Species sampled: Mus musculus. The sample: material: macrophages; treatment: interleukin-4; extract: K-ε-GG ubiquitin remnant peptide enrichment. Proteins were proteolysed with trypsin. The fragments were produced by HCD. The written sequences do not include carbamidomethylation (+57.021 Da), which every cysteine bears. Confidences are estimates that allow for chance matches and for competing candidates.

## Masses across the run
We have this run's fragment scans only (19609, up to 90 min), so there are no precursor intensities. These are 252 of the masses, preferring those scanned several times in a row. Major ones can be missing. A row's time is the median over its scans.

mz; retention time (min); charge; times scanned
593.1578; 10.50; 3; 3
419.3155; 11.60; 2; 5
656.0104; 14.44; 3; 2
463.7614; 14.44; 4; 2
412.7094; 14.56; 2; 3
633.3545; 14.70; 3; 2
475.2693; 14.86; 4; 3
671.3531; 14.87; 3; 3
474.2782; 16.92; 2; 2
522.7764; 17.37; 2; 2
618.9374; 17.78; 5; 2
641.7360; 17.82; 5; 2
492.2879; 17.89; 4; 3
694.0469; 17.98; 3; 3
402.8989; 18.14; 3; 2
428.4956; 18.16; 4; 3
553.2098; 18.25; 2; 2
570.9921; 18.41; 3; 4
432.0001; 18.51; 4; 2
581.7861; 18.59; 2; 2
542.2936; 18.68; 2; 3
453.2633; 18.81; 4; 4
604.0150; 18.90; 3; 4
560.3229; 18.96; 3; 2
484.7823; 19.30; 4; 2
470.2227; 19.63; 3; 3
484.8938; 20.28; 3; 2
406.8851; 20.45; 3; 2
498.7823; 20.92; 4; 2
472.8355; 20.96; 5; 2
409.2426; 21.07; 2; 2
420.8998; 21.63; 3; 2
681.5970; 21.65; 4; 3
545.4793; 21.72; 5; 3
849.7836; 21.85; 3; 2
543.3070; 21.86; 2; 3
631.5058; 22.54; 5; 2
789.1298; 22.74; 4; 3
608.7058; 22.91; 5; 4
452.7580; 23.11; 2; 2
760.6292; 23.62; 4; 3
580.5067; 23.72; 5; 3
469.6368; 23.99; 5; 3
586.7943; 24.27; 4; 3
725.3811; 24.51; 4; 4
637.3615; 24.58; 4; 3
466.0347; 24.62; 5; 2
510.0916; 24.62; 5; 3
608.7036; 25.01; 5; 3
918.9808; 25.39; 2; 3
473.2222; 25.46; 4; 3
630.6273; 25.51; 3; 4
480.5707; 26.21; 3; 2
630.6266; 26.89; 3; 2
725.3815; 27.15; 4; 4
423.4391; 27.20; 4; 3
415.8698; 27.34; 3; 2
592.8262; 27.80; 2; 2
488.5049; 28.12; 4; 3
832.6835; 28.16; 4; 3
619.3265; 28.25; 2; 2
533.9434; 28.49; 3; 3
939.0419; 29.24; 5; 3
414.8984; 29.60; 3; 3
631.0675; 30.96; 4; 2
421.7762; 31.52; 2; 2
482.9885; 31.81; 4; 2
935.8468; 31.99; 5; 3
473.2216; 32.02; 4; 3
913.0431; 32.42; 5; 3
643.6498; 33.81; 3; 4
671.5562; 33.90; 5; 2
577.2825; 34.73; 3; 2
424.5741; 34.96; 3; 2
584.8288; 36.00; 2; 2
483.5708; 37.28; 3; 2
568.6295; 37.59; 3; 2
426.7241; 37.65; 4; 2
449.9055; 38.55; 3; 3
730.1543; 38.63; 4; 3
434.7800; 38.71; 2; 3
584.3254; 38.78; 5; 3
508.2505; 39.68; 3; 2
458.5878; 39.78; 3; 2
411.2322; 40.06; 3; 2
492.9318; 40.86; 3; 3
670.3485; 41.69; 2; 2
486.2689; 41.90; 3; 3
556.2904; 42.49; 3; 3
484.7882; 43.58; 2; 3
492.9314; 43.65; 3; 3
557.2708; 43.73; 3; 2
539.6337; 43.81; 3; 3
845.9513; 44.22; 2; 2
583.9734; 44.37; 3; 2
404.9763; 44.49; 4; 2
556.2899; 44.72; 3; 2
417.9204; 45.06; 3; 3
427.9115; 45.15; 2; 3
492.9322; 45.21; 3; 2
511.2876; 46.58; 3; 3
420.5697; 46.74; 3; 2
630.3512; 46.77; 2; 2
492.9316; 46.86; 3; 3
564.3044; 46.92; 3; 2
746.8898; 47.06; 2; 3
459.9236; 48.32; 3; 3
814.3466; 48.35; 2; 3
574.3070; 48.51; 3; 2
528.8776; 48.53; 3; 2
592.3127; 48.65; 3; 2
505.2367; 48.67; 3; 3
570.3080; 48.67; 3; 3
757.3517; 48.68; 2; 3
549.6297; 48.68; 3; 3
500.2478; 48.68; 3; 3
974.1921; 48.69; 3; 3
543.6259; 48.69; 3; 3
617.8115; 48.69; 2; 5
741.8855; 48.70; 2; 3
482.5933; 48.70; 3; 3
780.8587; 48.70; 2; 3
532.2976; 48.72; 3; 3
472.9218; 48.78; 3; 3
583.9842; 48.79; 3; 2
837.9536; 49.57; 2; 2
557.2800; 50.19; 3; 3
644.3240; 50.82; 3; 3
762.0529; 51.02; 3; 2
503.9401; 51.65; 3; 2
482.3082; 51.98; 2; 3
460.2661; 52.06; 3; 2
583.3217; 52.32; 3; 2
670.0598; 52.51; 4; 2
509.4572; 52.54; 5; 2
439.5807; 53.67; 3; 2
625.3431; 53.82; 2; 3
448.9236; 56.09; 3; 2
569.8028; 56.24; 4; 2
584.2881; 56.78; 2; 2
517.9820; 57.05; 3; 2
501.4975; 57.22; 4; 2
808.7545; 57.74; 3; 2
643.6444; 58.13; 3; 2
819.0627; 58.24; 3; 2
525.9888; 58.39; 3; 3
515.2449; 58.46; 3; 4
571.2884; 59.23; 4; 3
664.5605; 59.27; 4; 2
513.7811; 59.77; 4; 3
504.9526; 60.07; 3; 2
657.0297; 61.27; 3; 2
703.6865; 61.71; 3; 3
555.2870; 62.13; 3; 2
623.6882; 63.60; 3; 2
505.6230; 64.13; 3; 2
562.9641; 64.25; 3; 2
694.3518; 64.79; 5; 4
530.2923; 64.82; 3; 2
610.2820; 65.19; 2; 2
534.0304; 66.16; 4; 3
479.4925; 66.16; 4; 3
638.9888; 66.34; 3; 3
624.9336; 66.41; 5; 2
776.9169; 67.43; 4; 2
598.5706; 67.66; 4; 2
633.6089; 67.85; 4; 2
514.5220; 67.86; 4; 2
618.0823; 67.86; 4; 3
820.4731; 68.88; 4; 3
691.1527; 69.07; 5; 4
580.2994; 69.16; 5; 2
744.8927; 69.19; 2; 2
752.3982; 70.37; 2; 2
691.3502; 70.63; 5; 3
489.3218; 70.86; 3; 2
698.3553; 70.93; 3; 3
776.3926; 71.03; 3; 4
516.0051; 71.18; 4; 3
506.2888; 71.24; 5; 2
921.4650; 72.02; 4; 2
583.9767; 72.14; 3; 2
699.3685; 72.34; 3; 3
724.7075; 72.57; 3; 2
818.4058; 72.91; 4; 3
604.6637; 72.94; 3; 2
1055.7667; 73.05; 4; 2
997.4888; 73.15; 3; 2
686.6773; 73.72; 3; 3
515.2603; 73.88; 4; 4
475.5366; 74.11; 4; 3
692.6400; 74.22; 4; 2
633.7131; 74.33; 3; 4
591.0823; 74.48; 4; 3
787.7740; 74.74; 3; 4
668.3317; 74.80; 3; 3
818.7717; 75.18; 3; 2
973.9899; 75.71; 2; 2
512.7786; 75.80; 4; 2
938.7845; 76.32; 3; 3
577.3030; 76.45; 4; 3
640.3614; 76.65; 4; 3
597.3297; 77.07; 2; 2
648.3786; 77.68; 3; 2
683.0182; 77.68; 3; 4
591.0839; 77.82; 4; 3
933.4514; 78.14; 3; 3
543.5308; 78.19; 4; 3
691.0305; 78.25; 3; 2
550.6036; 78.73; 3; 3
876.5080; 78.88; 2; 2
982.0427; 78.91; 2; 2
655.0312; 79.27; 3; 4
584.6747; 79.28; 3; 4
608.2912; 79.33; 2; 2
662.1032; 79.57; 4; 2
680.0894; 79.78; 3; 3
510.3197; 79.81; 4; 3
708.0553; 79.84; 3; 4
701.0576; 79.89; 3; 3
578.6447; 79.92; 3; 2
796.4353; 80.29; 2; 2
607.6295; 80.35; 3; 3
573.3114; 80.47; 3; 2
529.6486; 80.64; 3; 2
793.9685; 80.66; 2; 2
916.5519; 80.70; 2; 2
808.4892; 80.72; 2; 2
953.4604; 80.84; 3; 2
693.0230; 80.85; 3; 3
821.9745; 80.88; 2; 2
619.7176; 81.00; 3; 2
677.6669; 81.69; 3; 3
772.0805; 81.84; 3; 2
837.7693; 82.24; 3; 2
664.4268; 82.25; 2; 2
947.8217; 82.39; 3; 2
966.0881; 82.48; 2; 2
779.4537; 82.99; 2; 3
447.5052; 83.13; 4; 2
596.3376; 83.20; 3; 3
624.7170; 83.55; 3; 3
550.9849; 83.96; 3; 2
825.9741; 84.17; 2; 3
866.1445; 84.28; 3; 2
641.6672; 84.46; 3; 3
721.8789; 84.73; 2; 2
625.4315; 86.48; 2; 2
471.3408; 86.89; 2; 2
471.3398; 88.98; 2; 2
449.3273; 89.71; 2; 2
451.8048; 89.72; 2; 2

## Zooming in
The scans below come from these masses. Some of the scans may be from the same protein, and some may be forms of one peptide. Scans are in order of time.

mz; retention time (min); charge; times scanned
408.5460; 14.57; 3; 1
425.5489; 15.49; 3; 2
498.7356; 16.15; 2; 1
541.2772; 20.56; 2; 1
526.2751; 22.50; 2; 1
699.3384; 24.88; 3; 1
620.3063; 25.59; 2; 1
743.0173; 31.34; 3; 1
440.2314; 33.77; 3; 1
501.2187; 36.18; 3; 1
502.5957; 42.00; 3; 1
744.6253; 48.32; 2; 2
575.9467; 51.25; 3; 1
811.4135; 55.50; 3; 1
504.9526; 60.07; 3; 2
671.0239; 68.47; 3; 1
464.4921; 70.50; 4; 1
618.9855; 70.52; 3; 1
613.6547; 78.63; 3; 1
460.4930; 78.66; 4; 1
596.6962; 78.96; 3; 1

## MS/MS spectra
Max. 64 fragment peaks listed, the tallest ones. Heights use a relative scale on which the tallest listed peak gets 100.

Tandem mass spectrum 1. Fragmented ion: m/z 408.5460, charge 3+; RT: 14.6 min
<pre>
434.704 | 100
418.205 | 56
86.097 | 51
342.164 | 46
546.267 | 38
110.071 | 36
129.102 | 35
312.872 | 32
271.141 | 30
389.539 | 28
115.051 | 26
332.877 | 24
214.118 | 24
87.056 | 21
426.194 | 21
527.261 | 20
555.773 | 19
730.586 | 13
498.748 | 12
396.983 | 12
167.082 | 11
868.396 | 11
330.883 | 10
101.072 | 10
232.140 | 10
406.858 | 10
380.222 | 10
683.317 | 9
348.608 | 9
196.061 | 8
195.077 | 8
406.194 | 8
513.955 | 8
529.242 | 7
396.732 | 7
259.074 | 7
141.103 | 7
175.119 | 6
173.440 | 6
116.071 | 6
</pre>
Possible peptides:
#1 LK[GG]GGAHQGEGR - high
Protein: Lysyl oxidase homolog 3 (Loxl3, Q9Z175)
Assigned peaks: 86.097 immonium L/I, 87.056 int GG-28, 101.072 immonium Q, 110.071 immonium H, 115.051 int GG, 175.119 y1, 232.140 y2, 342.164 y6^2+, 406.194 y8^2+, 418.205 y4, 426.194 y9-17^2+, 434.704 y9^2+, 529.242 y5-17, 546.267 y5, 555.773 y10^2+, 683.317 y6, 868.396 y9

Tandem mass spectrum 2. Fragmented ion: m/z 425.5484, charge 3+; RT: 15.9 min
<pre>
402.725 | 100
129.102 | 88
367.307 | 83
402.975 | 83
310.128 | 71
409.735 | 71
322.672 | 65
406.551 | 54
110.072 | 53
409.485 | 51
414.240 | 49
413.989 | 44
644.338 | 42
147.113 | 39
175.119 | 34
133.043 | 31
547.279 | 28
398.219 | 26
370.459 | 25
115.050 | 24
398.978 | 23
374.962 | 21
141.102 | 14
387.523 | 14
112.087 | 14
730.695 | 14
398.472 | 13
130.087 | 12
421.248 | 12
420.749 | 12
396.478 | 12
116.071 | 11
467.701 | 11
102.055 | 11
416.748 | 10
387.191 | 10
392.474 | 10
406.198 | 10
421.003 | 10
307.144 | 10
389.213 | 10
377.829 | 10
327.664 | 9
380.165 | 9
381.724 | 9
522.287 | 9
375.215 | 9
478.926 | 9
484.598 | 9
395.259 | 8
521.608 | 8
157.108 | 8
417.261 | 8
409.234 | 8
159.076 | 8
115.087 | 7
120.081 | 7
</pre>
Possible peptides:
#1 ASK[GG]TEPSANQK - fairly high
Protein: Tyrosine-protein kinase HCK (Hck, P08103)
Assigned peaks: 102.055 immonium E, 129.102 y1-18, 130.087 y1-17, 147.113 y1, 159.076 b2, 322.672 y6^2+, 387.191 y7^2+, 389.213 y3, 547.279 y5, 644.338 y6

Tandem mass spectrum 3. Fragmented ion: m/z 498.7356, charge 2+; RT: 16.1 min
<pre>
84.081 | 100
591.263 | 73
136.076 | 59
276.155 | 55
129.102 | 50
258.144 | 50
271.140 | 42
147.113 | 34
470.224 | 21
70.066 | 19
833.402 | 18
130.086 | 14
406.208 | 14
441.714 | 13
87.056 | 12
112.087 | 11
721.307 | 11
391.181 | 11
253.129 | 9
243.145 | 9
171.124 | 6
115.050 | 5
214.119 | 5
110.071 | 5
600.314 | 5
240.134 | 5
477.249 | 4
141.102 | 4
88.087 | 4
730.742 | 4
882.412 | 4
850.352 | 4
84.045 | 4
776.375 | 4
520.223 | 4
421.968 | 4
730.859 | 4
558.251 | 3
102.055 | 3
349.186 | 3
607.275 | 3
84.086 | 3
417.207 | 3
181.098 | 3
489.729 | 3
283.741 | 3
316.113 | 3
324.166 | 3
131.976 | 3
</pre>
Possible peptides:
#1 YK[GG]AEDEK - high
Protein: Heat shock cognate 71 kDa protein (Hspa8, P63017)
Assigned peaks: 84.045 immonium E-18, 84.081 immonium K-17, 102.055 immonium E, 129.102 y1-18, 130.086 y1-17, 136.076 immonium Y, 147.113 y1, 258.144 y2-18, 276.155 y2, 316.113 int AED, 391.181 y3, 406.208 b2, 417.207 y6^2+, 477.249 b3, 489.729 precursor-18^2+, 520.223 y4, 558.251 int K[GG]AED, 591.263 y5, 721.307 b5, 833.402 y6, 850.352 b6

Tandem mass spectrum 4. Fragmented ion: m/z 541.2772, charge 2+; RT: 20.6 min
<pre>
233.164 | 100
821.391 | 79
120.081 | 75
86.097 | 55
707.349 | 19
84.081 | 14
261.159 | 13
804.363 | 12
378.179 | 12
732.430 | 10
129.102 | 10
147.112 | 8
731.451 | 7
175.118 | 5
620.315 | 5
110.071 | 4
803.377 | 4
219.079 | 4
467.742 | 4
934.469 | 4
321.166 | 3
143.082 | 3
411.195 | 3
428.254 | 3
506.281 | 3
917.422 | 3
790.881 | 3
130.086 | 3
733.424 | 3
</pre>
Possible peptides:
#1 FINSK[GG]CAK - high
Protein: N-alpha-acetyltransferase 15, NatA auxiliary subunit (Naa15, Q80UM3) (or a close relative)
Assigned peaks: 84.081 immonium K-17, 86.097 immonium L/I, 120.081 immonium F, 129.102 y1-18, 130.086 y1-17, 147.112 y1, 233.164 a2, 261.159 b2, 378.179 y3, 411.195 y6^2+, 467.742 y7^2+, 620.315 y4, 707.349 y5, 803.377 y6-18, 804.363 y6-17, 821.391 y6, 917.422 b7-18, 934.469 y7

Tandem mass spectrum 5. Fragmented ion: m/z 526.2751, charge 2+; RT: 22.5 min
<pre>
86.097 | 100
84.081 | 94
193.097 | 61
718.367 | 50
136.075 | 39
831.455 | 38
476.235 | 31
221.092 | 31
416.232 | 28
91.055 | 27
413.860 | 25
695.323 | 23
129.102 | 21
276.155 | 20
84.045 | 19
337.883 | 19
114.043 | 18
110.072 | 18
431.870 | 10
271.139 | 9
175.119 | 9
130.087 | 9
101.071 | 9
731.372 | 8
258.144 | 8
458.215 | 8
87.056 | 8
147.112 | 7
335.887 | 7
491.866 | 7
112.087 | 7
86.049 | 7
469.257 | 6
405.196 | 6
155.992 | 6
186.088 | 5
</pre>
Possible peptides:
#1 GYIK[GG]AEEK - high
Protein: Sorting nexin-27 (Snx27, Q3UHD6)
Assigned peaks: 84.045 immonium E-18, 84.081 immonium K-17, 86.097 immonium L/I, 129.102 y1-18, 130.087 y1-17, 136.075 immonium Y, 147.112 y1, 193.097 a2, 221.092 b2, 258.144 y2-18, 276.155 y2, 405.196 y3, 416.232 y6^2+, 476.235 y4, 718.367 y5, 831.455 y6

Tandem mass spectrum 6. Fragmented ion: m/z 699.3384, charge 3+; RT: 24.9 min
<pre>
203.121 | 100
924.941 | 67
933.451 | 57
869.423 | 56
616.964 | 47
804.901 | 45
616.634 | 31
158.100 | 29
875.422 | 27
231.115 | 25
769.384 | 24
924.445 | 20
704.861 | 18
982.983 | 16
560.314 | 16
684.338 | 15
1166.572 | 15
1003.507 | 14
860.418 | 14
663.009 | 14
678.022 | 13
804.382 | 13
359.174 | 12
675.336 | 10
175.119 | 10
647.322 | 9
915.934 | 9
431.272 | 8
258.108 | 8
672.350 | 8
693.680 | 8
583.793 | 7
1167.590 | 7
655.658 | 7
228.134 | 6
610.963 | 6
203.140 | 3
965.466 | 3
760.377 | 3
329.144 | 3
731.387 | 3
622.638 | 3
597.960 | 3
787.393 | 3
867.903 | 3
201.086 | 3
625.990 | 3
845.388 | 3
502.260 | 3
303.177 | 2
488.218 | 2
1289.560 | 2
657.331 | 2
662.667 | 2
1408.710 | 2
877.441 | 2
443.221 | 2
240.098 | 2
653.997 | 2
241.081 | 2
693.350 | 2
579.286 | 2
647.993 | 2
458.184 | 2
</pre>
Possible peptides:
#1 MVQEAEK[GG]YKAEDEKQR - high
Protein: Heat shock cognate 71 kDa protein (Hspa8, P63017)
Assigned peaks: 175.119 y1, 201.086 int EA, 203.121 a2, 228.134 int VQ, 231.115 b2, 240.098 int QE-18, 258.108 int QE, 303.177 y2, 329.144 int QEA, 359.174 b3, 431.272 y3, 443.221 int AEK[GG], 458.184 int QEAE, 488.218 b4, 502.260 y8^2+, 560.314 y4, 583.793 y9^2+, 622.638 y14^3+, 655.658 y15^3+, 657.331 y5-18, 675.336 y5, 704.861 y10^2+, 760.377 y11-18^2+, 769.384 y11^2+, 804.382 y6, 804.901 y12^2+, 860.418 y13-18^2+, 869.423 y13^2+, 875.422 y7, 924.445 y14-18^2+, 924.941 y14-17^2+, 933.451 y14^2+, 982.983 y15^2+, 1003.507 y8, 1166.572 y9, 1408.710 y10

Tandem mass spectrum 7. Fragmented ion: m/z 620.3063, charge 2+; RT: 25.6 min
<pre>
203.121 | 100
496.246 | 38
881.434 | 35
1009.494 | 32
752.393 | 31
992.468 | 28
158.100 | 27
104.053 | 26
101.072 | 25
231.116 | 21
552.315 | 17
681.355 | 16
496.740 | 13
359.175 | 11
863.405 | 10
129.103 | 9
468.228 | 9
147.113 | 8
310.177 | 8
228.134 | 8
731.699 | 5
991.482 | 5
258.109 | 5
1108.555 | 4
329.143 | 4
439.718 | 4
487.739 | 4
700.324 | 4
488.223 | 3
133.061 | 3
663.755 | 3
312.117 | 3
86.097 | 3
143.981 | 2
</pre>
Relative to scan 6, this peptide measures about 856.40 Da lighter. Shared peaks include scan 6's b2, b3 and b4. Shifted by that mass: that scan's y8 to 147.113 (y1 here), y9 to 310.177 (y2 here), y10 to 552.315 (y3 here).
Possible peptides:
#1 MVQEAEK[GG]YK - high
Protein: Heat shock cognate 71 kDa protein (Hspa8, P63017)
Assigned peaks: 101.072 immonium Q, 104.053 immonium M, 129.103 y1-18, 147.113 y1, 203.121 a2, 228.134 int VQ, 231.116 b2, 258.109 int QE, 310.177 y2, 329.143 int QEA, 359.175 b3, 488.223 b4, 496.246 y7-18^2+, 496.740 y7-17^2+, 552.315 y3, 681.355 y4, 752.393 y5, 881.434 y6, 991.482 y7-18, 992.468 y7-17, 1009.494 y7, 1108.555 y8

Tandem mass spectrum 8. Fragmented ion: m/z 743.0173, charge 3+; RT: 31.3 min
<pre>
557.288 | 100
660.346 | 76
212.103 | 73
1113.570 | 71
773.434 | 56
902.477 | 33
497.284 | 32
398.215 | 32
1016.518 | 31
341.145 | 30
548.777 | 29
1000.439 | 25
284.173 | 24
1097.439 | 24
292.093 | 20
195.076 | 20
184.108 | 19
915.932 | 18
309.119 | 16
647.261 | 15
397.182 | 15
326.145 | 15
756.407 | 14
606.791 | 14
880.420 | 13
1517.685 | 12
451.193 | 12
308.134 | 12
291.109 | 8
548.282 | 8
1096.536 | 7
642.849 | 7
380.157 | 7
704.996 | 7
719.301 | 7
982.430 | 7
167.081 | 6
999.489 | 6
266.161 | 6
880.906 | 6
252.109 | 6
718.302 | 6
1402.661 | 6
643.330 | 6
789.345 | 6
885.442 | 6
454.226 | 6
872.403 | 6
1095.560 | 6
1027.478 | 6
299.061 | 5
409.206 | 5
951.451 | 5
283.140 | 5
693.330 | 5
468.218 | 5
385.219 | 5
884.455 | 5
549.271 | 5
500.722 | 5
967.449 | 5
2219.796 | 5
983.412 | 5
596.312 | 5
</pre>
Possible peptides:
#1 NPNAAK[GG]DSSDPNELYVNHK - high
Protein: DNA-directed RNA polymerases I and III subunit RPAC1 (Polr1c, P52432)
Assigned peaks: 184.108 a2, 195.076 b2-17, 212.103 b2, 252.109 int NH, 266.161 y2-18, 283.140 int PNA, 284.173 y2, 308.134 b3-18, 309.119 b3-17, 326.145 b3, 341.145 int PNE, 380.157 b4-17, 385.219 int AAK[GG], 397.182 b4, 398.215 y3, 451.193 b5-17, 468.218 b5, 497.284 y4, 548.282 y9-18^2+, 548.777 y9-17^2+, 557.288 y9^2+, 596.312 int PNAAK[GG], 660.346 y5, 693.330 b6-17, 719.301 b13-17^2+, 756.407 y6-17, 773.434 y6, 880.420 y14^2+, 884.455 y7-18, 885.442 y7-17, 902.477 y7, 915.932 y15^2+, 951.451 y16^2+, 982.430 b9-17, 999.489 y8-17, 1016.518 y8, 1095.560 y9-18, 1096.536 y9-17, 1097.439 b10-17, 1113.570 y9, 1402.661 y12, 1517.685 y13

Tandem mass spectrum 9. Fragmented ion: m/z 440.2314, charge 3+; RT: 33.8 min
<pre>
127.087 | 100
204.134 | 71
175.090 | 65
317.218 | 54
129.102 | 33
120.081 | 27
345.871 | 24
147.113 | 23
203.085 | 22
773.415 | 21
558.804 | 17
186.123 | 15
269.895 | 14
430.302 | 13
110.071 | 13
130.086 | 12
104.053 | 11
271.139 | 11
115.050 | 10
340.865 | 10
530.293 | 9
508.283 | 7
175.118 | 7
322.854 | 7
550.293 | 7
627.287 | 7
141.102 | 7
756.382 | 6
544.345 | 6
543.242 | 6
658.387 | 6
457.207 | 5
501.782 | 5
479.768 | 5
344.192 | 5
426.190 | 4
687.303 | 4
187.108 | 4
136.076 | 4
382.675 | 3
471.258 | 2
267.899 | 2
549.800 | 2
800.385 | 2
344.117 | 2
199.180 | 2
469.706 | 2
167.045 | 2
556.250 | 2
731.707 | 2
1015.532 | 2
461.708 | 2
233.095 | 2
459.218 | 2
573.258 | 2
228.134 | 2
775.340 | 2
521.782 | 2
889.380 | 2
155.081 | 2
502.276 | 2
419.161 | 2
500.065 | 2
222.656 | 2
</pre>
Possible peptides:
#1 AMTK[GG]DNNLLGK - high
Protein: Heat shock cognate 71 kDa protein (Hspa8, P63017) (or a close relative)
Assigned peaks: 104.053 immonium M, 129.102 y1-18, 130.086 y1-17, 147.113 y1, 175.090 a2, 186.123 y2-18, 187.108 y2-17, 203.085 b2, 204.134 y2, 228.134 int NL, 233.095 int MT, 317.218 y3, 344.117 int DNN, 344.192 int TK[GG], 430.302 y4, 457.207 int DNNL, 459.218 int TK[GG]D, 508.283 y8^2+, 544.345 y5, 549.800 y9-18^2+, 550.293 y9-17^2+, 558.804 y9^2+, 573.258 int TK[GG]DN, 658.387 y6, 756.382 y7-17, 773.415 y7, 775.340 b6, 889.380 b7

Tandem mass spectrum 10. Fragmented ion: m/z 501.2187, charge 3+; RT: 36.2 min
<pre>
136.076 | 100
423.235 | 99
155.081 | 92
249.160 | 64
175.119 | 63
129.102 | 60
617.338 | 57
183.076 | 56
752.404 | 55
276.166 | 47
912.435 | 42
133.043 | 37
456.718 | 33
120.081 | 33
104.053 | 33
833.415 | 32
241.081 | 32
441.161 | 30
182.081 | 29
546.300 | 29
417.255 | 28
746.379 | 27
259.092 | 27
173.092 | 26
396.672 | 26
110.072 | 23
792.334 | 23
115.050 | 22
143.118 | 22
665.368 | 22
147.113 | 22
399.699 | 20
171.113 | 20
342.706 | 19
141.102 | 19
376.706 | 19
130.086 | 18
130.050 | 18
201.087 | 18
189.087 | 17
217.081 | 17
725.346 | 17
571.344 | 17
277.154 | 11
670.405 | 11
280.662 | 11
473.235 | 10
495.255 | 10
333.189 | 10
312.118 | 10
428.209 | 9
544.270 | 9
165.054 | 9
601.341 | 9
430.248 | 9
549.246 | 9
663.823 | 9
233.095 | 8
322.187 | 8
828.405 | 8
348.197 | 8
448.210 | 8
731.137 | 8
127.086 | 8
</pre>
Possible peptides:
#1 EAEEMCSK[GG]FTR - high
Protein: N-alpha-acetyltransferase 15, NatA auxiliary subunit (Naa15, Q80UM3)
Assigned peaks: 104.053 immonium M, 120.081 immonium F, 133.043 immonium C(cam), 173.092 a2, 175.119 y1, 183.076 b2-18, 201.087 b2, 276.166 y2, 312.118 b3-18, 333.189 y4^2+, 376.706 y5^2+, 423.235 y3, 441.161 b4-18, 448.210 y6-17^2+, 456.718 y6^2+, 665.368 y4, 752.404 y5, 912.435 y6

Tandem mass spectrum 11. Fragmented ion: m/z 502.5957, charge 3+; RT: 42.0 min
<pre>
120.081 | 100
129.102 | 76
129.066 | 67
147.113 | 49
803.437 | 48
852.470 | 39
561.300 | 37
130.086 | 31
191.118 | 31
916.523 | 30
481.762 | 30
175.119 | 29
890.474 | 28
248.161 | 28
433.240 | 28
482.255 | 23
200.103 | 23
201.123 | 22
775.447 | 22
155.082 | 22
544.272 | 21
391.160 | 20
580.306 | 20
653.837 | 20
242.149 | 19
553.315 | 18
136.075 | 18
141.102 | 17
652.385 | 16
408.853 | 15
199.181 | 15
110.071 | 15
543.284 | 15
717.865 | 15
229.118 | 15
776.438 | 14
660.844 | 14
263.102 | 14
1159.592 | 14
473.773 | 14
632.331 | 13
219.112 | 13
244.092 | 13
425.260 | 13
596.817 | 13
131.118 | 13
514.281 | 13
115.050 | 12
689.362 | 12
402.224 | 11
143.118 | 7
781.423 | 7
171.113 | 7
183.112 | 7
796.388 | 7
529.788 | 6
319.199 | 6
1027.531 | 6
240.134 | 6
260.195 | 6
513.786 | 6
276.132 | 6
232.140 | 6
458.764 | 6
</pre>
Possible peptides:
#1 AGAFDQLK[GG]QNATK - high
Protein: Signal recognition particle subunit SRP54 (Srp54, P14576)
Assigned peaks: 120.081 immonium F, 129.066 b2, 129.102 y1-18, 130.086 y1-17, 147.113 y1, 191.118 int AF-28, 200.103 b3, 219.112 int AF, 242.149 int QL, 244.092 int DQ, 248.161 y2, 263.102 int FD, 276.132 int GAF, 319.199 y3, 391.160 int FDQ, 402.224 y6^2+, 433.240 y4, 458.764 y7^2+, 513.786 y8-18^2+, 514.281 y8-17^2+, 543.284 y5-18, 544.272 y5-17, 561.300 y5, 580.306 y9^2+, 653.837 y10^2+, 689.362 y11^2+, 717.865 y12^2+, 803.437 y6, 916.523 y7

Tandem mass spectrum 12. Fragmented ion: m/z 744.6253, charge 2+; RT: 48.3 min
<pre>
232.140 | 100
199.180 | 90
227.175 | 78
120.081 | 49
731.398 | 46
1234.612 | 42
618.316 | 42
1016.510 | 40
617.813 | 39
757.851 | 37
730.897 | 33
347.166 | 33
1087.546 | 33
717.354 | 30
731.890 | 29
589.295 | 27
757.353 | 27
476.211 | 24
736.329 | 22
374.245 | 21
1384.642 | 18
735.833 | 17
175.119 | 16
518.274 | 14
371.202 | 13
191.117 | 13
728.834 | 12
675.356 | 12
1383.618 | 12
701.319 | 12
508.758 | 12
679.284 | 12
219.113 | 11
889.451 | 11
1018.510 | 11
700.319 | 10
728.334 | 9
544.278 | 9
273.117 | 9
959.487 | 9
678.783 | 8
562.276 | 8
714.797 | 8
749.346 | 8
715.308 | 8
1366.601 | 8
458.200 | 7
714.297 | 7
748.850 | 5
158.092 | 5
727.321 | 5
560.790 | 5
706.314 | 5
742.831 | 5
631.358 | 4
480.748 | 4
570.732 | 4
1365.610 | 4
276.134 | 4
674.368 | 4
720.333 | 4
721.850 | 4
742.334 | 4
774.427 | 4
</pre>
Possible peptides: not identified

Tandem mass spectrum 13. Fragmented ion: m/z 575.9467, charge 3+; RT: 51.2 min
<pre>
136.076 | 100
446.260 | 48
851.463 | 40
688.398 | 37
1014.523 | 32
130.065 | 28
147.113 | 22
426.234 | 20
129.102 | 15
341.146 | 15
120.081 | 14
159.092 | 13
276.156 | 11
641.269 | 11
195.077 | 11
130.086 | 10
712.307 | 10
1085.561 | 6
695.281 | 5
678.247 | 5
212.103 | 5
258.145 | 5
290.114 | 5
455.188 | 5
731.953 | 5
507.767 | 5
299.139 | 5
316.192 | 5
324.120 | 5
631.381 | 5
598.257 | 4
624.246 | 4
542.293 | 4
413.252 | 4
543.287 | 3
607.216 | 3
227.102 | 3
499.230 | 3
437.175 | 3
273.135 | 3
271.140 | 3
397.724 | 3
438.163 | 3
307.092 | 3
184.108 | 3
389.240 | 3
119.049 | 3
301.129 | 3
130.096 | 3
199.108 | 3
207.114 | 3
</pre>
Possible peptides:
#1 NPENWAYYK[GG]GLEK - high
Protein: a variant or close relative of N-alpha-acetyltransferase 15, NatA auxiliary subunit (Naa15, Q80UM3)
Assigned peaks: 129.102 y1-18, 130.086 y1-17, 136.076 immonium Y, 147.113 y1, 159.092 immonium W, 184.108 a2, 195.077 b2-17, 199.108 int PE-28, 212.103 b2, 227.102 int PE, 258.145 y2-18, 273.135 int NW-28, 276.156 y2, 301.129 int NW, 324.120 b3-17, 341.146 b3, 389.240 y3, 413.252 int K[GG]GL, 426.234 y6^2+, 437.175 b4-18, 438.163 b4-17, 446.260 y4, 455.188 b4, 507.767 y7^2+, 542.293 int K[GG]GLE, 543.287 y8^2+, 624.246 b5-17, 641.269 b5, 688.398 y5, 695.281 b6-17, 712.307 b6, 851.463 y6, 1014.523 y7, 1085.561 y8

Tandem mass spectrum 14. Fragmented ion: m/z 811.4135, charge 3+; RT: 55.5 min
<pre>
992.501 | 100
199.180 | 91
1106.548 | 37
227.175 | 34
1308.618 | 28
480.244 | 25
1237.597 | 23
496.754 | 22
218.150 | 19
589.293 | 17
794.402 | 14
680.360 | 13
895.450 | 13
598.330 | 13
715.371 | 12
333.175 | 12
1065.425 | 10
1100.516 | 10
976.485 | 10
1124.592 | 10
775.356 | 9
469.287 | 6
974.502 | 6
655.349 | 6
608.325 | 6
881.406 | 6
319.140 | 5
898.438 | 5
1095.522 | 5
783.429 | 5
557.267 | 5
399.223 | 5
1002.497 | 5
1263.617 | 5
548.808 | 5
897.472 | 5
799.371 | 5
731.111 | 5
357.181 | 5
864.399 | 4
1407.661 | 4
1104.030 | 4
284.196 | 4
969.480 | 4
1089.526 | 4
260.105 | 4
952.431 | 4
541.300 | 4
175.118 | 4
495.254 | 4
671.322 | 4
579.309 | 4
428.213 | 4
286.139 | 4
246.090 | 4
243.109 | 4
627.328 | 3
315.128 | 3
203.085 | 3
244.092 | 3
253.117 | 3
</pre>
Possible peptides:
#1 LIGDAAK[GG]NQVAMNPTNTVFDAK - high
Protein: Heat shock cognate 71 kDa protein (Hspa8, P63017)
Assigned peaks: 199.180 a2, 203.085 int AM, 218.150 y2, 227.175 b2, 243.109 int NQ, 244.092 int GDA, 246.090 int MN, 284.196 b3, 286.139 int IGD, 315.128 int GDAA, 333.175 y3, 399.223 b4, 480.244 y4, 496.754 y9^2+, 541.300 b6, 579.309 y5, 598.330 b11^2+, 680.360 y6, 783.429 b7, 794.402 y7, 895.450 y8, 897.472 b8, 974.502 y9-18, 992.501 y9, 1089.526 y10-17, 1106.548 y10, 1124.592 b10, 1237.597 y11, 1308.618 y12

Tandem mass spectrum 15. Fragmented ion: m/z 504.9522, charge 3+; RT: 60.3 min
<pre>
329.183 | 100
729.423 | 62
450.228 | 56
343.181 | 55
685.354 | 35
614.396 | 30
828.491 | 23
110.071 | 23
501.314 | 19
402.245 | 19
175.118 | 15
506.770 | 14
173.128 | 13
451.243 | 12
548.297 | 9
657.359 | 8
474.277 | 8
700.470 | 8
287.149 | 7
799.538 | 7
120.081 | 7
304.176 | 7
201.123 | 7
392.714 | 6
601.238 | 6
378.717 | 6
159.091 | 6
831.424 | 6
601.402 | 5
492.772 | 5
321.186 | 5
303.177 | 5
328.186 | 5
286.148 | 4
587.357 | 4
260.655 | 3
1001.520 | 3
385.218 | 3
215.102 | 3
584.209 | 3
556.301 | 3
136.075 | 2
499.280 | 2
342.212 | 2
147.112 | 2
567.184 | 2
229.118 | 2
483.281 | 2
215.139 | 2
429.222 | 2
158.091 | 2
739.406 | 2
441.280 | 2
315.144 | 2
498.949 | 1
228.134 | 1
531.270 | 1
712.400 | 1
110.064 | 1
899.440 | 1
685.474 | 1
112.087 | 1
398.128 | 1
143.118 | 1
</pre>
Possible peptides:
#1 FRFPHVDLVVQR - high
Protein: Protein Niban 1 (Niban1, Q3UW53)
Assigned peaks: 110.071 immonium H, 112.087 immonium R-17, 120.081 immonium F, 158.091 y1-17, 175.118 y1, 201.123 int DL-28, 215.102 int VD, 228.134 int VQ, 229.118 int DL, 286.148 y2-17, 287.149 b2-17, 303.177 y2, 304.176 b2, 328.186 int VDL, 343.181 b5^2+, 385.218 y3-17, 392.714 b6^2+, 402.245 y3, 450.228 b7^2+, 451.243 b3, 474.277 y8-18^2+, 483.281 y8^2+, 498.949 precursor-18^3+, 499.280 precursor-17^3+, 501.314 y4, 506.770 b8^2+, 531.270 b4-17, 548.297 b4, 556.301 b9^2+, 614.396 y5, 657.359 a5, 685.354 b5, 712.400 y6-17, 729.423 y6, 828.491 y7

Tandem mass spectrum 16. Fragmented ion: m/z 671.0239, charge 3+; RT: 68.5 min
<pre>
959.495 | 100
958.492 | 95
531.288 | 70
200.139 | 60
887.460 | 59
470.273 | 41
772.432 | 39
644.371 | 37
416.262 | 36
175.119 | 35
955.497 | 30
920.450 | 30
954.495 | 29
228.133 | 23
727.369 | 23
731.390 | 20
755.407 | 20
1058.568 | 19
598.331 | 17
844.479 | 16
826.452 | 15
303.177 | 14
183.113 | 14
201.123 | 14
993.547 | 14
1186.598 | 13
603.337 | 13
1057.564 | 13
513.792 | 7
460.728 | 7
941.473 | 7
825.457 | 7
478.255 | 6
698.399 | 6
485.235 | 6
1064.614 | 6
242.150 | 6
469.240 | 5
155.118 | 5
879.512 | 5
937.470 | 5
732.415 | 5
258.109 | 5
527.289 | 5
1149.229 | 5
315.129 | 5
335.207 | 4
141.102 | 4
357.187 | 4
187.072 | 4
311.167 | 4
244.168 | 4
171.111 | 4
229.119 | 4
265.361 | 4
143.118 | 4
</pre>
Possible peptides:
#1 NLK[GG]GGLQEVADQLDLQR - high
Protein: CCR4-NOT transcription complex subunit 8 (Cnot8, Q9D8X5)
Assigned peaks: 143.118 int GL-28, 171.111 int GL, 175.119 y1, 187.072 int AD, 200.139 a2, 201.123 int EV-28, 228.133 b2, 229.119 int EV, 242.150 int LQ, 258.109 int QE, 303.177 y2, 315.129 int ADQ, 357.187 int K[GG]GG, 416.262 y3, 469.240 b8-17^2+, 470.273 b3, 527.289 b4, 531.288 y4, 644.371 y5, 755.407 y6-17, 772.432 y6, 825.457 b7, 887.460 y7, 937.470 b8-17, 941.473 y8-17, 954.495 b8, 955.497 b8 13C, 958.492 y8, 959.495 y8 13C, 1057.564 y9, 1186.598 y10

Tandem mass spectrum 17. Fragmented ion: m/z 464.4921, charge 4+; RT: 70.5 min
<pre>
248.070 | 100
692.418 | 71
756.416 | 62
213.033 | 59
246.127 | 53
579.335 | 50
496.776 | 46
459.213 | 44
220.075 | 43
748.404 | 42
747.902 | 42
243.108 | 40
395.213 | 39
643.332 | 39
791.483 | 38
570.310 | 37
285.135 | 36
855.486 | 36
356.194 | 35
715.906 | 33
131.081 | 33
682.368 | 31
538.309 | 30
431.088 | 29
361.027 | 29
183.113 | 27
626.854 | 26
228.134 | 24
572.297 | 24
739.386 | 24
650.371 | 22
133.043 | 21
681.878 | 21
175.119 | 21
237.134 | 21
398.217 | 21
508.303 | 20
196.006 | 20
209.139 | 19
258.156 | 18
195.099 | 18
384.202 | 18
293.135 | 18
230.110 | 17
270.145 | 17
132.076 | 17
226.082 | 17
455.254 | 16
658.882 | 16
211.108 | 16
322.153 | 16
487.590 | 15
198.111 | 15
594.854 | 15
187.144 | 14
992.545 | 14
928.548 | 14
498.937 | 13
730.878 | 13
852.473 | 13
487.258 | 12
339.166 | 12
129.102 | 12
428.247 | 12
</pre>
Possible peptides:
#1 SCLNQLFHVLALHM[Oxidation]R - high
Protein: E3 ubiquitin-protein ligase UBR3 (Ubr3, Q5U430)
Assigned peaks: 133.043 immonium C(cam), 175.119 y1, 198.111 y3-64^2+, 220.075 a2, 230.110 y3^2+, 248.070 b2, 258.156 y2-64, 322.153 y2, 356.194 int LNQ, 384.202 int FHV, 395.213 y3-64, 398.217 int LFH, 428.247 y7^2+, 459.213 y3, 496.776 y8^2+, 498.937 y12^3+, 538.309 y9-64^2+, 570.310 y9^2+, 572.297 y4, 579.335 y5-64, 594.854 y10-64^2+, 626.854 y10^2+, 643.332 y5, 682.368 y11-17^2+, 692.418 y6-64, 715.906 y12-64^2+, 739.386 y6-17, 747.902 y12^2+, 748.404 y12^2+ 13C, 756.416 y6, 791.483 y7-64, 855.486 y7, 928.548 y8-64, 992.545 y8

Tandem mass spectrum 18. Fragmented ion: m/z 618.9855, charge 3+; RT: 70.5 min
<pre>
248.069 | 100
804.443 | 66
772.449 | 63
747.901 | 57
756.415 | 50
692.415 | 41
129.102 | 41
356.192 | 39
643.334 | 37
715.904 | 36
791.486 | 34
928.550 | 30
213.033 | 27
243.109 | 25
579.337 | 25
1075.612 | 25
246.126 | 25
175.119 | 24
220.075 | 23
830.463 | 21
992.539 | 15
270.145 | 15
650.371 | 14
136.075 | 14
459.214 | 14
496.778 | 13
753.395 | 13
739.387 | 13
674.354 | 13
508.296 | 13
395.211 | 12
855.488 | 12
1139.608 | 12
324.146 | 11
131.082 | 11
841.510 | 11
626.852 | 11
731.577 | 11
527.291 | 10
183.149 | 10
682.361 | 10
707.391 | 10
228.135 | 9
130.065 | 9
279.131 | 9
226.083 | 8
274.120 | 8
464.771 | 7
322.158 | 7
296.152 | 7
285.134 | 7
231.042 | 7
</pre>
The same neutral mass as scan 17, at another charge and at about the same time. Shared peaks include that scan's y3, y5, y6, y7, y8, y8^2+, y10^2+ and y12^2+.
Possible peptides:
#1 SCLNQLFHVLALHM[Oxidation]R - high
Protein: E3 ubiquitin-protein ligase UBR3 (Ubr3, Q5U430)
Assigned peaks: 175.119 y1, 220.075 a2, 228.135 int LN, 243.109 int NQ, 246.126 int CL-28, 248.069 b2, 274.120 int CL, 285.134 int FH, 322.158 y2, 356.192 int LNQ, 395.211 y3-64, 459.214 y3, 496.778 y8^2+, 508.296 y4-64, 579.337 y5-64, 626.852 y10^2+, 643.334 y5, 682.361 y11-17^2+, 692.415 y6-64, 715.904 y12-64^2+, 739.387 y6-17, 747.901 y12^2+, 756.415 y6, 772.449 y13-64^2+, 791.486 y7-64, 804.443 y13^2+, 855.488 y7, 928.550 y8-64, 992.539 y8, 1075.612 y9-64, 1139.608 y9

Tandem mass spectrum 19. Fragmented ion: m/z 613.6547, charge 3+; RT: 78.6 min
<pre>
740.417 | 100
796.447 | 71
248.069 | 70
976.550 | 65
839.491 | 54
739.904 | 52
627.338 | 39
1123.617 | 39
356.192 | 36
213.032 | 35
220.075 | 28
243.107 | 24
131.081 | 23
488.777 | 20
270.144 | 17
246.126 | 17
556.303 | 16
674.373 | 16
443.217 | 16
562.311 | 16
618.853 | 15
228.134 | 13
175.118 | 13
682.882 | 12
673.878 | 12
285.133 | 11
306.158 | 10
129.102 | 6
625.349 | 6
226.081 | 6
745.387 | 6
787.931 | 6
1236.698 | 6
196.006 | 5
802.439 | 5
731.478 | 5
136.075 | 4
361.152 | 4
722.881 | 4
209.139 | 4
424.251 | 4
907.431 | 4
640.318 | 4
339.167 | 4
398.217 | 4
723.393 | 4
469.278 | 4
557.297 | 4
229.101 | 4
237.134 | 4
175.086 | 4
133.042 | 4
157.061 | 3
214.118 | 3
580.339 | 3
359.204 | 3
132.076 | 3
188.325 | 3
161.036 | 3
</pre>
Compared with scan 18, the neutral mass is about 15.99 Da lighter. The peaks in common include scan 18's b2 and y1. Shifted by that mass: that scan's y2 to 306.158, y3 to 443.217, y5 to 627.338, y6 to 740.417, y7 to 839.491.
Possible peptides:
#1 SCLNQLFHVLALHMR - high
Protein: E3 ubiquitin-protein ligase UBR3 (Ubr3, Q5U430)
Assigned peaks: 133.042 immonium C(cam), 175.118 y1, 209.139 int HV-28, 220.075 a2, 228.134 int LN, 237.134 int HV, 243.107 int NQ, 248.069 b2, 270.144 y4-17^2+, 285.133 int FH, 306.158 y2, 356.192 int LNQ, 361.152 b3, 398.217 int LFH, 443.217 y3, 469.278 int LNQL, 488.777 y8^2+, 556.303 y4, 562.311 y9^2+, 618.853 y10^2+, 627.338 y5, 674.373 y11-17^2+, 682.882 y11^2+, 723.393 y6-17, 739.904 y12^2+, 740.417 y6, 787.931 y13-17^2+, 796.447 y13^2+, 839.491 y7, 976.550 y8, 1123.617 y9, 1236.698 y10

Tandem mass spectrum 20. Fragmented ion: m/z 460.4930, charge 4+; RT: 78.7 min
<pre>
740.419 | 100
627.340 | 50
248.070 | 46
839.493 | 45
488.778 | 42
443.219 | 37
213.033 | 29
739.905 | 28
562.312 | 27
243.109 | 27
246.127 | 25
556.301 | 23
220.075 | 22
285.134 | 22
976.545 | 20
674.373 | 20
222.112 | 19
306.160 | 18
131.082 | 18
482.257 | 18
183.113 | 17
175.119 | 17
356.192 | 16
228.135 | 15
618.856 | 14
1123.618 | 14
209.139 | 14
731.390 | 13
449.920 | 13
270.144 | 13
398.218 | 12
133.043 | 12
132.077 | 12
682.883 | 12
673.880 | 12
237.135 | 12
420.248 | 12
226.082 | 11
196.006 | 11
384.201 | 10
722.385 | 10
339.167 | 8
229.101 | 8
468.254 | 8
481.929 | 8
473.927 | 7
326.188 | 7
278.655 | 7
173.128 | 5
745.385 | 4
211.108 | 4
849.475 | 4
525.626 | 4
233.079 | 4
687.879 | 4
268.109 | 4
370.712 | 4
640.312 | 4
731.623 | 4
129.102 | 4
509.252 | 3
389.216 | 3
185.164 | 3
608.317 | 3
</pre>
Same neutral mass as scan 19, at another charge and at about the same time. The peaks in common include scan 19's y7, y8, y8^2+, y9, y9^2+, y10^2+, y11^2+ and y12^2+.
Possible peptides:
#1 SCLNQLFHVLALHMR - high
Protein: E3 ubiquitin-protein ligase UBR3 (Ubr3, Q5U430)
Assigned peaks: 133.043 immonium C(cam), 175.119 y1, 209.139 int HV-28, 220.075 a2, 222.112 y3^2+, 228.135 int LN, 237.135 int HV, 243.109 int NQ, 248.070 b2, 270.144 y4-17^2+, 278.655 y4^2+, 285.134 int FH, 306.160 y2, 326.188 y8^3+, 356.192 int LNQ, 370.712 y6^2+, 384.201 int FHV, 389.216 int QLF, 398.218 int LFH, 420.248 y7^2+, 443.219 y3, 488.778 y8^2+, 556.301 y4, 562.312 y9^2+, 618.856 y10^2+, 627.340 y5, 674.373 y11-17^2+, 682.883 y11^2+, 731.390 y12-17^2+, 739.905 y12^2+, 740.419 y6, 839.493 y7, 976.545 y8, 1123.618 y9

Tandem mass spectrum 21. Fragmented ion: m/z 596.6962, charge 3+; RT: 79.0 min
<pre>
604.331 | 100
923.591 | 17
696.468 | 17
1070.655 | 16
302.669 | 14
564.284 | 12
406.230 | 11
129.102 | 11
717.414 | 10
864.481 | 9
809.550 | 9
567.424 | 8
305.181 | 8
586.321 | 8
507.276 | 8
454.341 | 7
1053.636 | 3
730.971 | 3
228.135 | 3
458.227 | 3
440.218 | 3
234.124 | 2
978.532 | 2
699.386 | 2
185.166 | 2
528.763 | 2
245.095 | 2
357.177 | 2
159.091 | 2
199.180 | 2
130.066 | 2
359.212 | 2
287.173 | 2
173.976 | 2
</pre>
Possible peptides: no confident match

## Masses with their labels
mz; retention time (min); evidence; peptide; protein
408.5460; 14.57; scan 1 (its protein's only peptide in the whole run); LK[GG]GGAHQGEGR; Loxl3 (rests on one peptide)
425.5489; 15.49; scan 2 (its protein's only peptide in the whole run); ASK[GG]TEPSANQK; Hck (rests on one peptide)
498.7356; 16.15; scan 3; YK[GG]AEDEK; Hspa8
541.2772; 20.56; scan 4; FINSK[GG]CAK; Naa15 (or a close relative)
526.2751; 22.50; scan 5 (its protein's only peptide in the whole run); GYIK[GG]AEEK; Snx27 (rests on one peptide)
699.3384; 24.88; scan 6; MVQEAEK[GG]YKAEDEKQR; Hspa8
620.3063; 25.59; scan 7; MVQEAEK[GG]YK; Hspa8
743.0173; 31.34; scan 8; NPNAAK[GG]DSSDPNELYVNHK; Polr1c
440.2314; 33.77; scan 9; AMTK[GG]DNNLLGK; Hspa8 (or a close relative)
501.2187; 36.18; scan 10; EAEEMCSK[GG]FTR; Naa15
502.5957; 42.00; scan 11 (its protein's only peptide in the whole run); AGAFDQLK[GG]QNATK; Srp54 (rests on one peptide)
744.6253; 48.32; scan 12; unknown; -
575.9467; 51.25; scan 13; NPENWAYYK[GG]GLEK; a variant or close relative of Naa15
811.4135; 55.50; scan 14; LIGDAAK[GG]NQVAMNPTNTVFDAK; Hspa8
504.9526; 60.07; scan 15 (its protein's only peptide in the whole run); FRFPHVDLVVQR; Niban1 (rests on one peptide)
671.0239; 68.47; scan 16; NLK[GG]GGLQEVADQLDLQR; Cnot8
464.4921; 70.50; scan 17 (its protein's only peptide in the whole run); SCLNQLFHVLALHM[Oxidation]R; Ubr3 (rests on one peptide)
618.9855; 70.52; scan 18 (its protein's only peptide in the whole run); SCLNQLFHVLALHM[Oxidation]R; Ubr3 (rests on one peptide)
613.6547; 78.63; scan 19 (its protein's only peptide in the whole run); SCLNQLFHVLALHMR; Ubr3 (rests on one peptide)
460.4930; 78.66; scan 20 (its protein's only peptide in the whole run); SCLNQLFHVLALHMR; Ubr3 (rests on one peptide)
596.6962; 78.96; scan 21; unknown; -

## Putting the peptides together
- Scans 3, 6, 7, 9 and 14: 5 peptides of Heat shock cognate 71 kDa protein (Hspa8, P63017). These scans cover residues 50-71, 448-458 and 518-533 of its 646 residues. 1 of the peptides could also come from a close relative.
- Scans 4, 10 and 13: 3 peptides of N-alpha-acetyltransferase 15, NatA auxiliary subunit (Naa15, Q80UM3) or of its close relatives.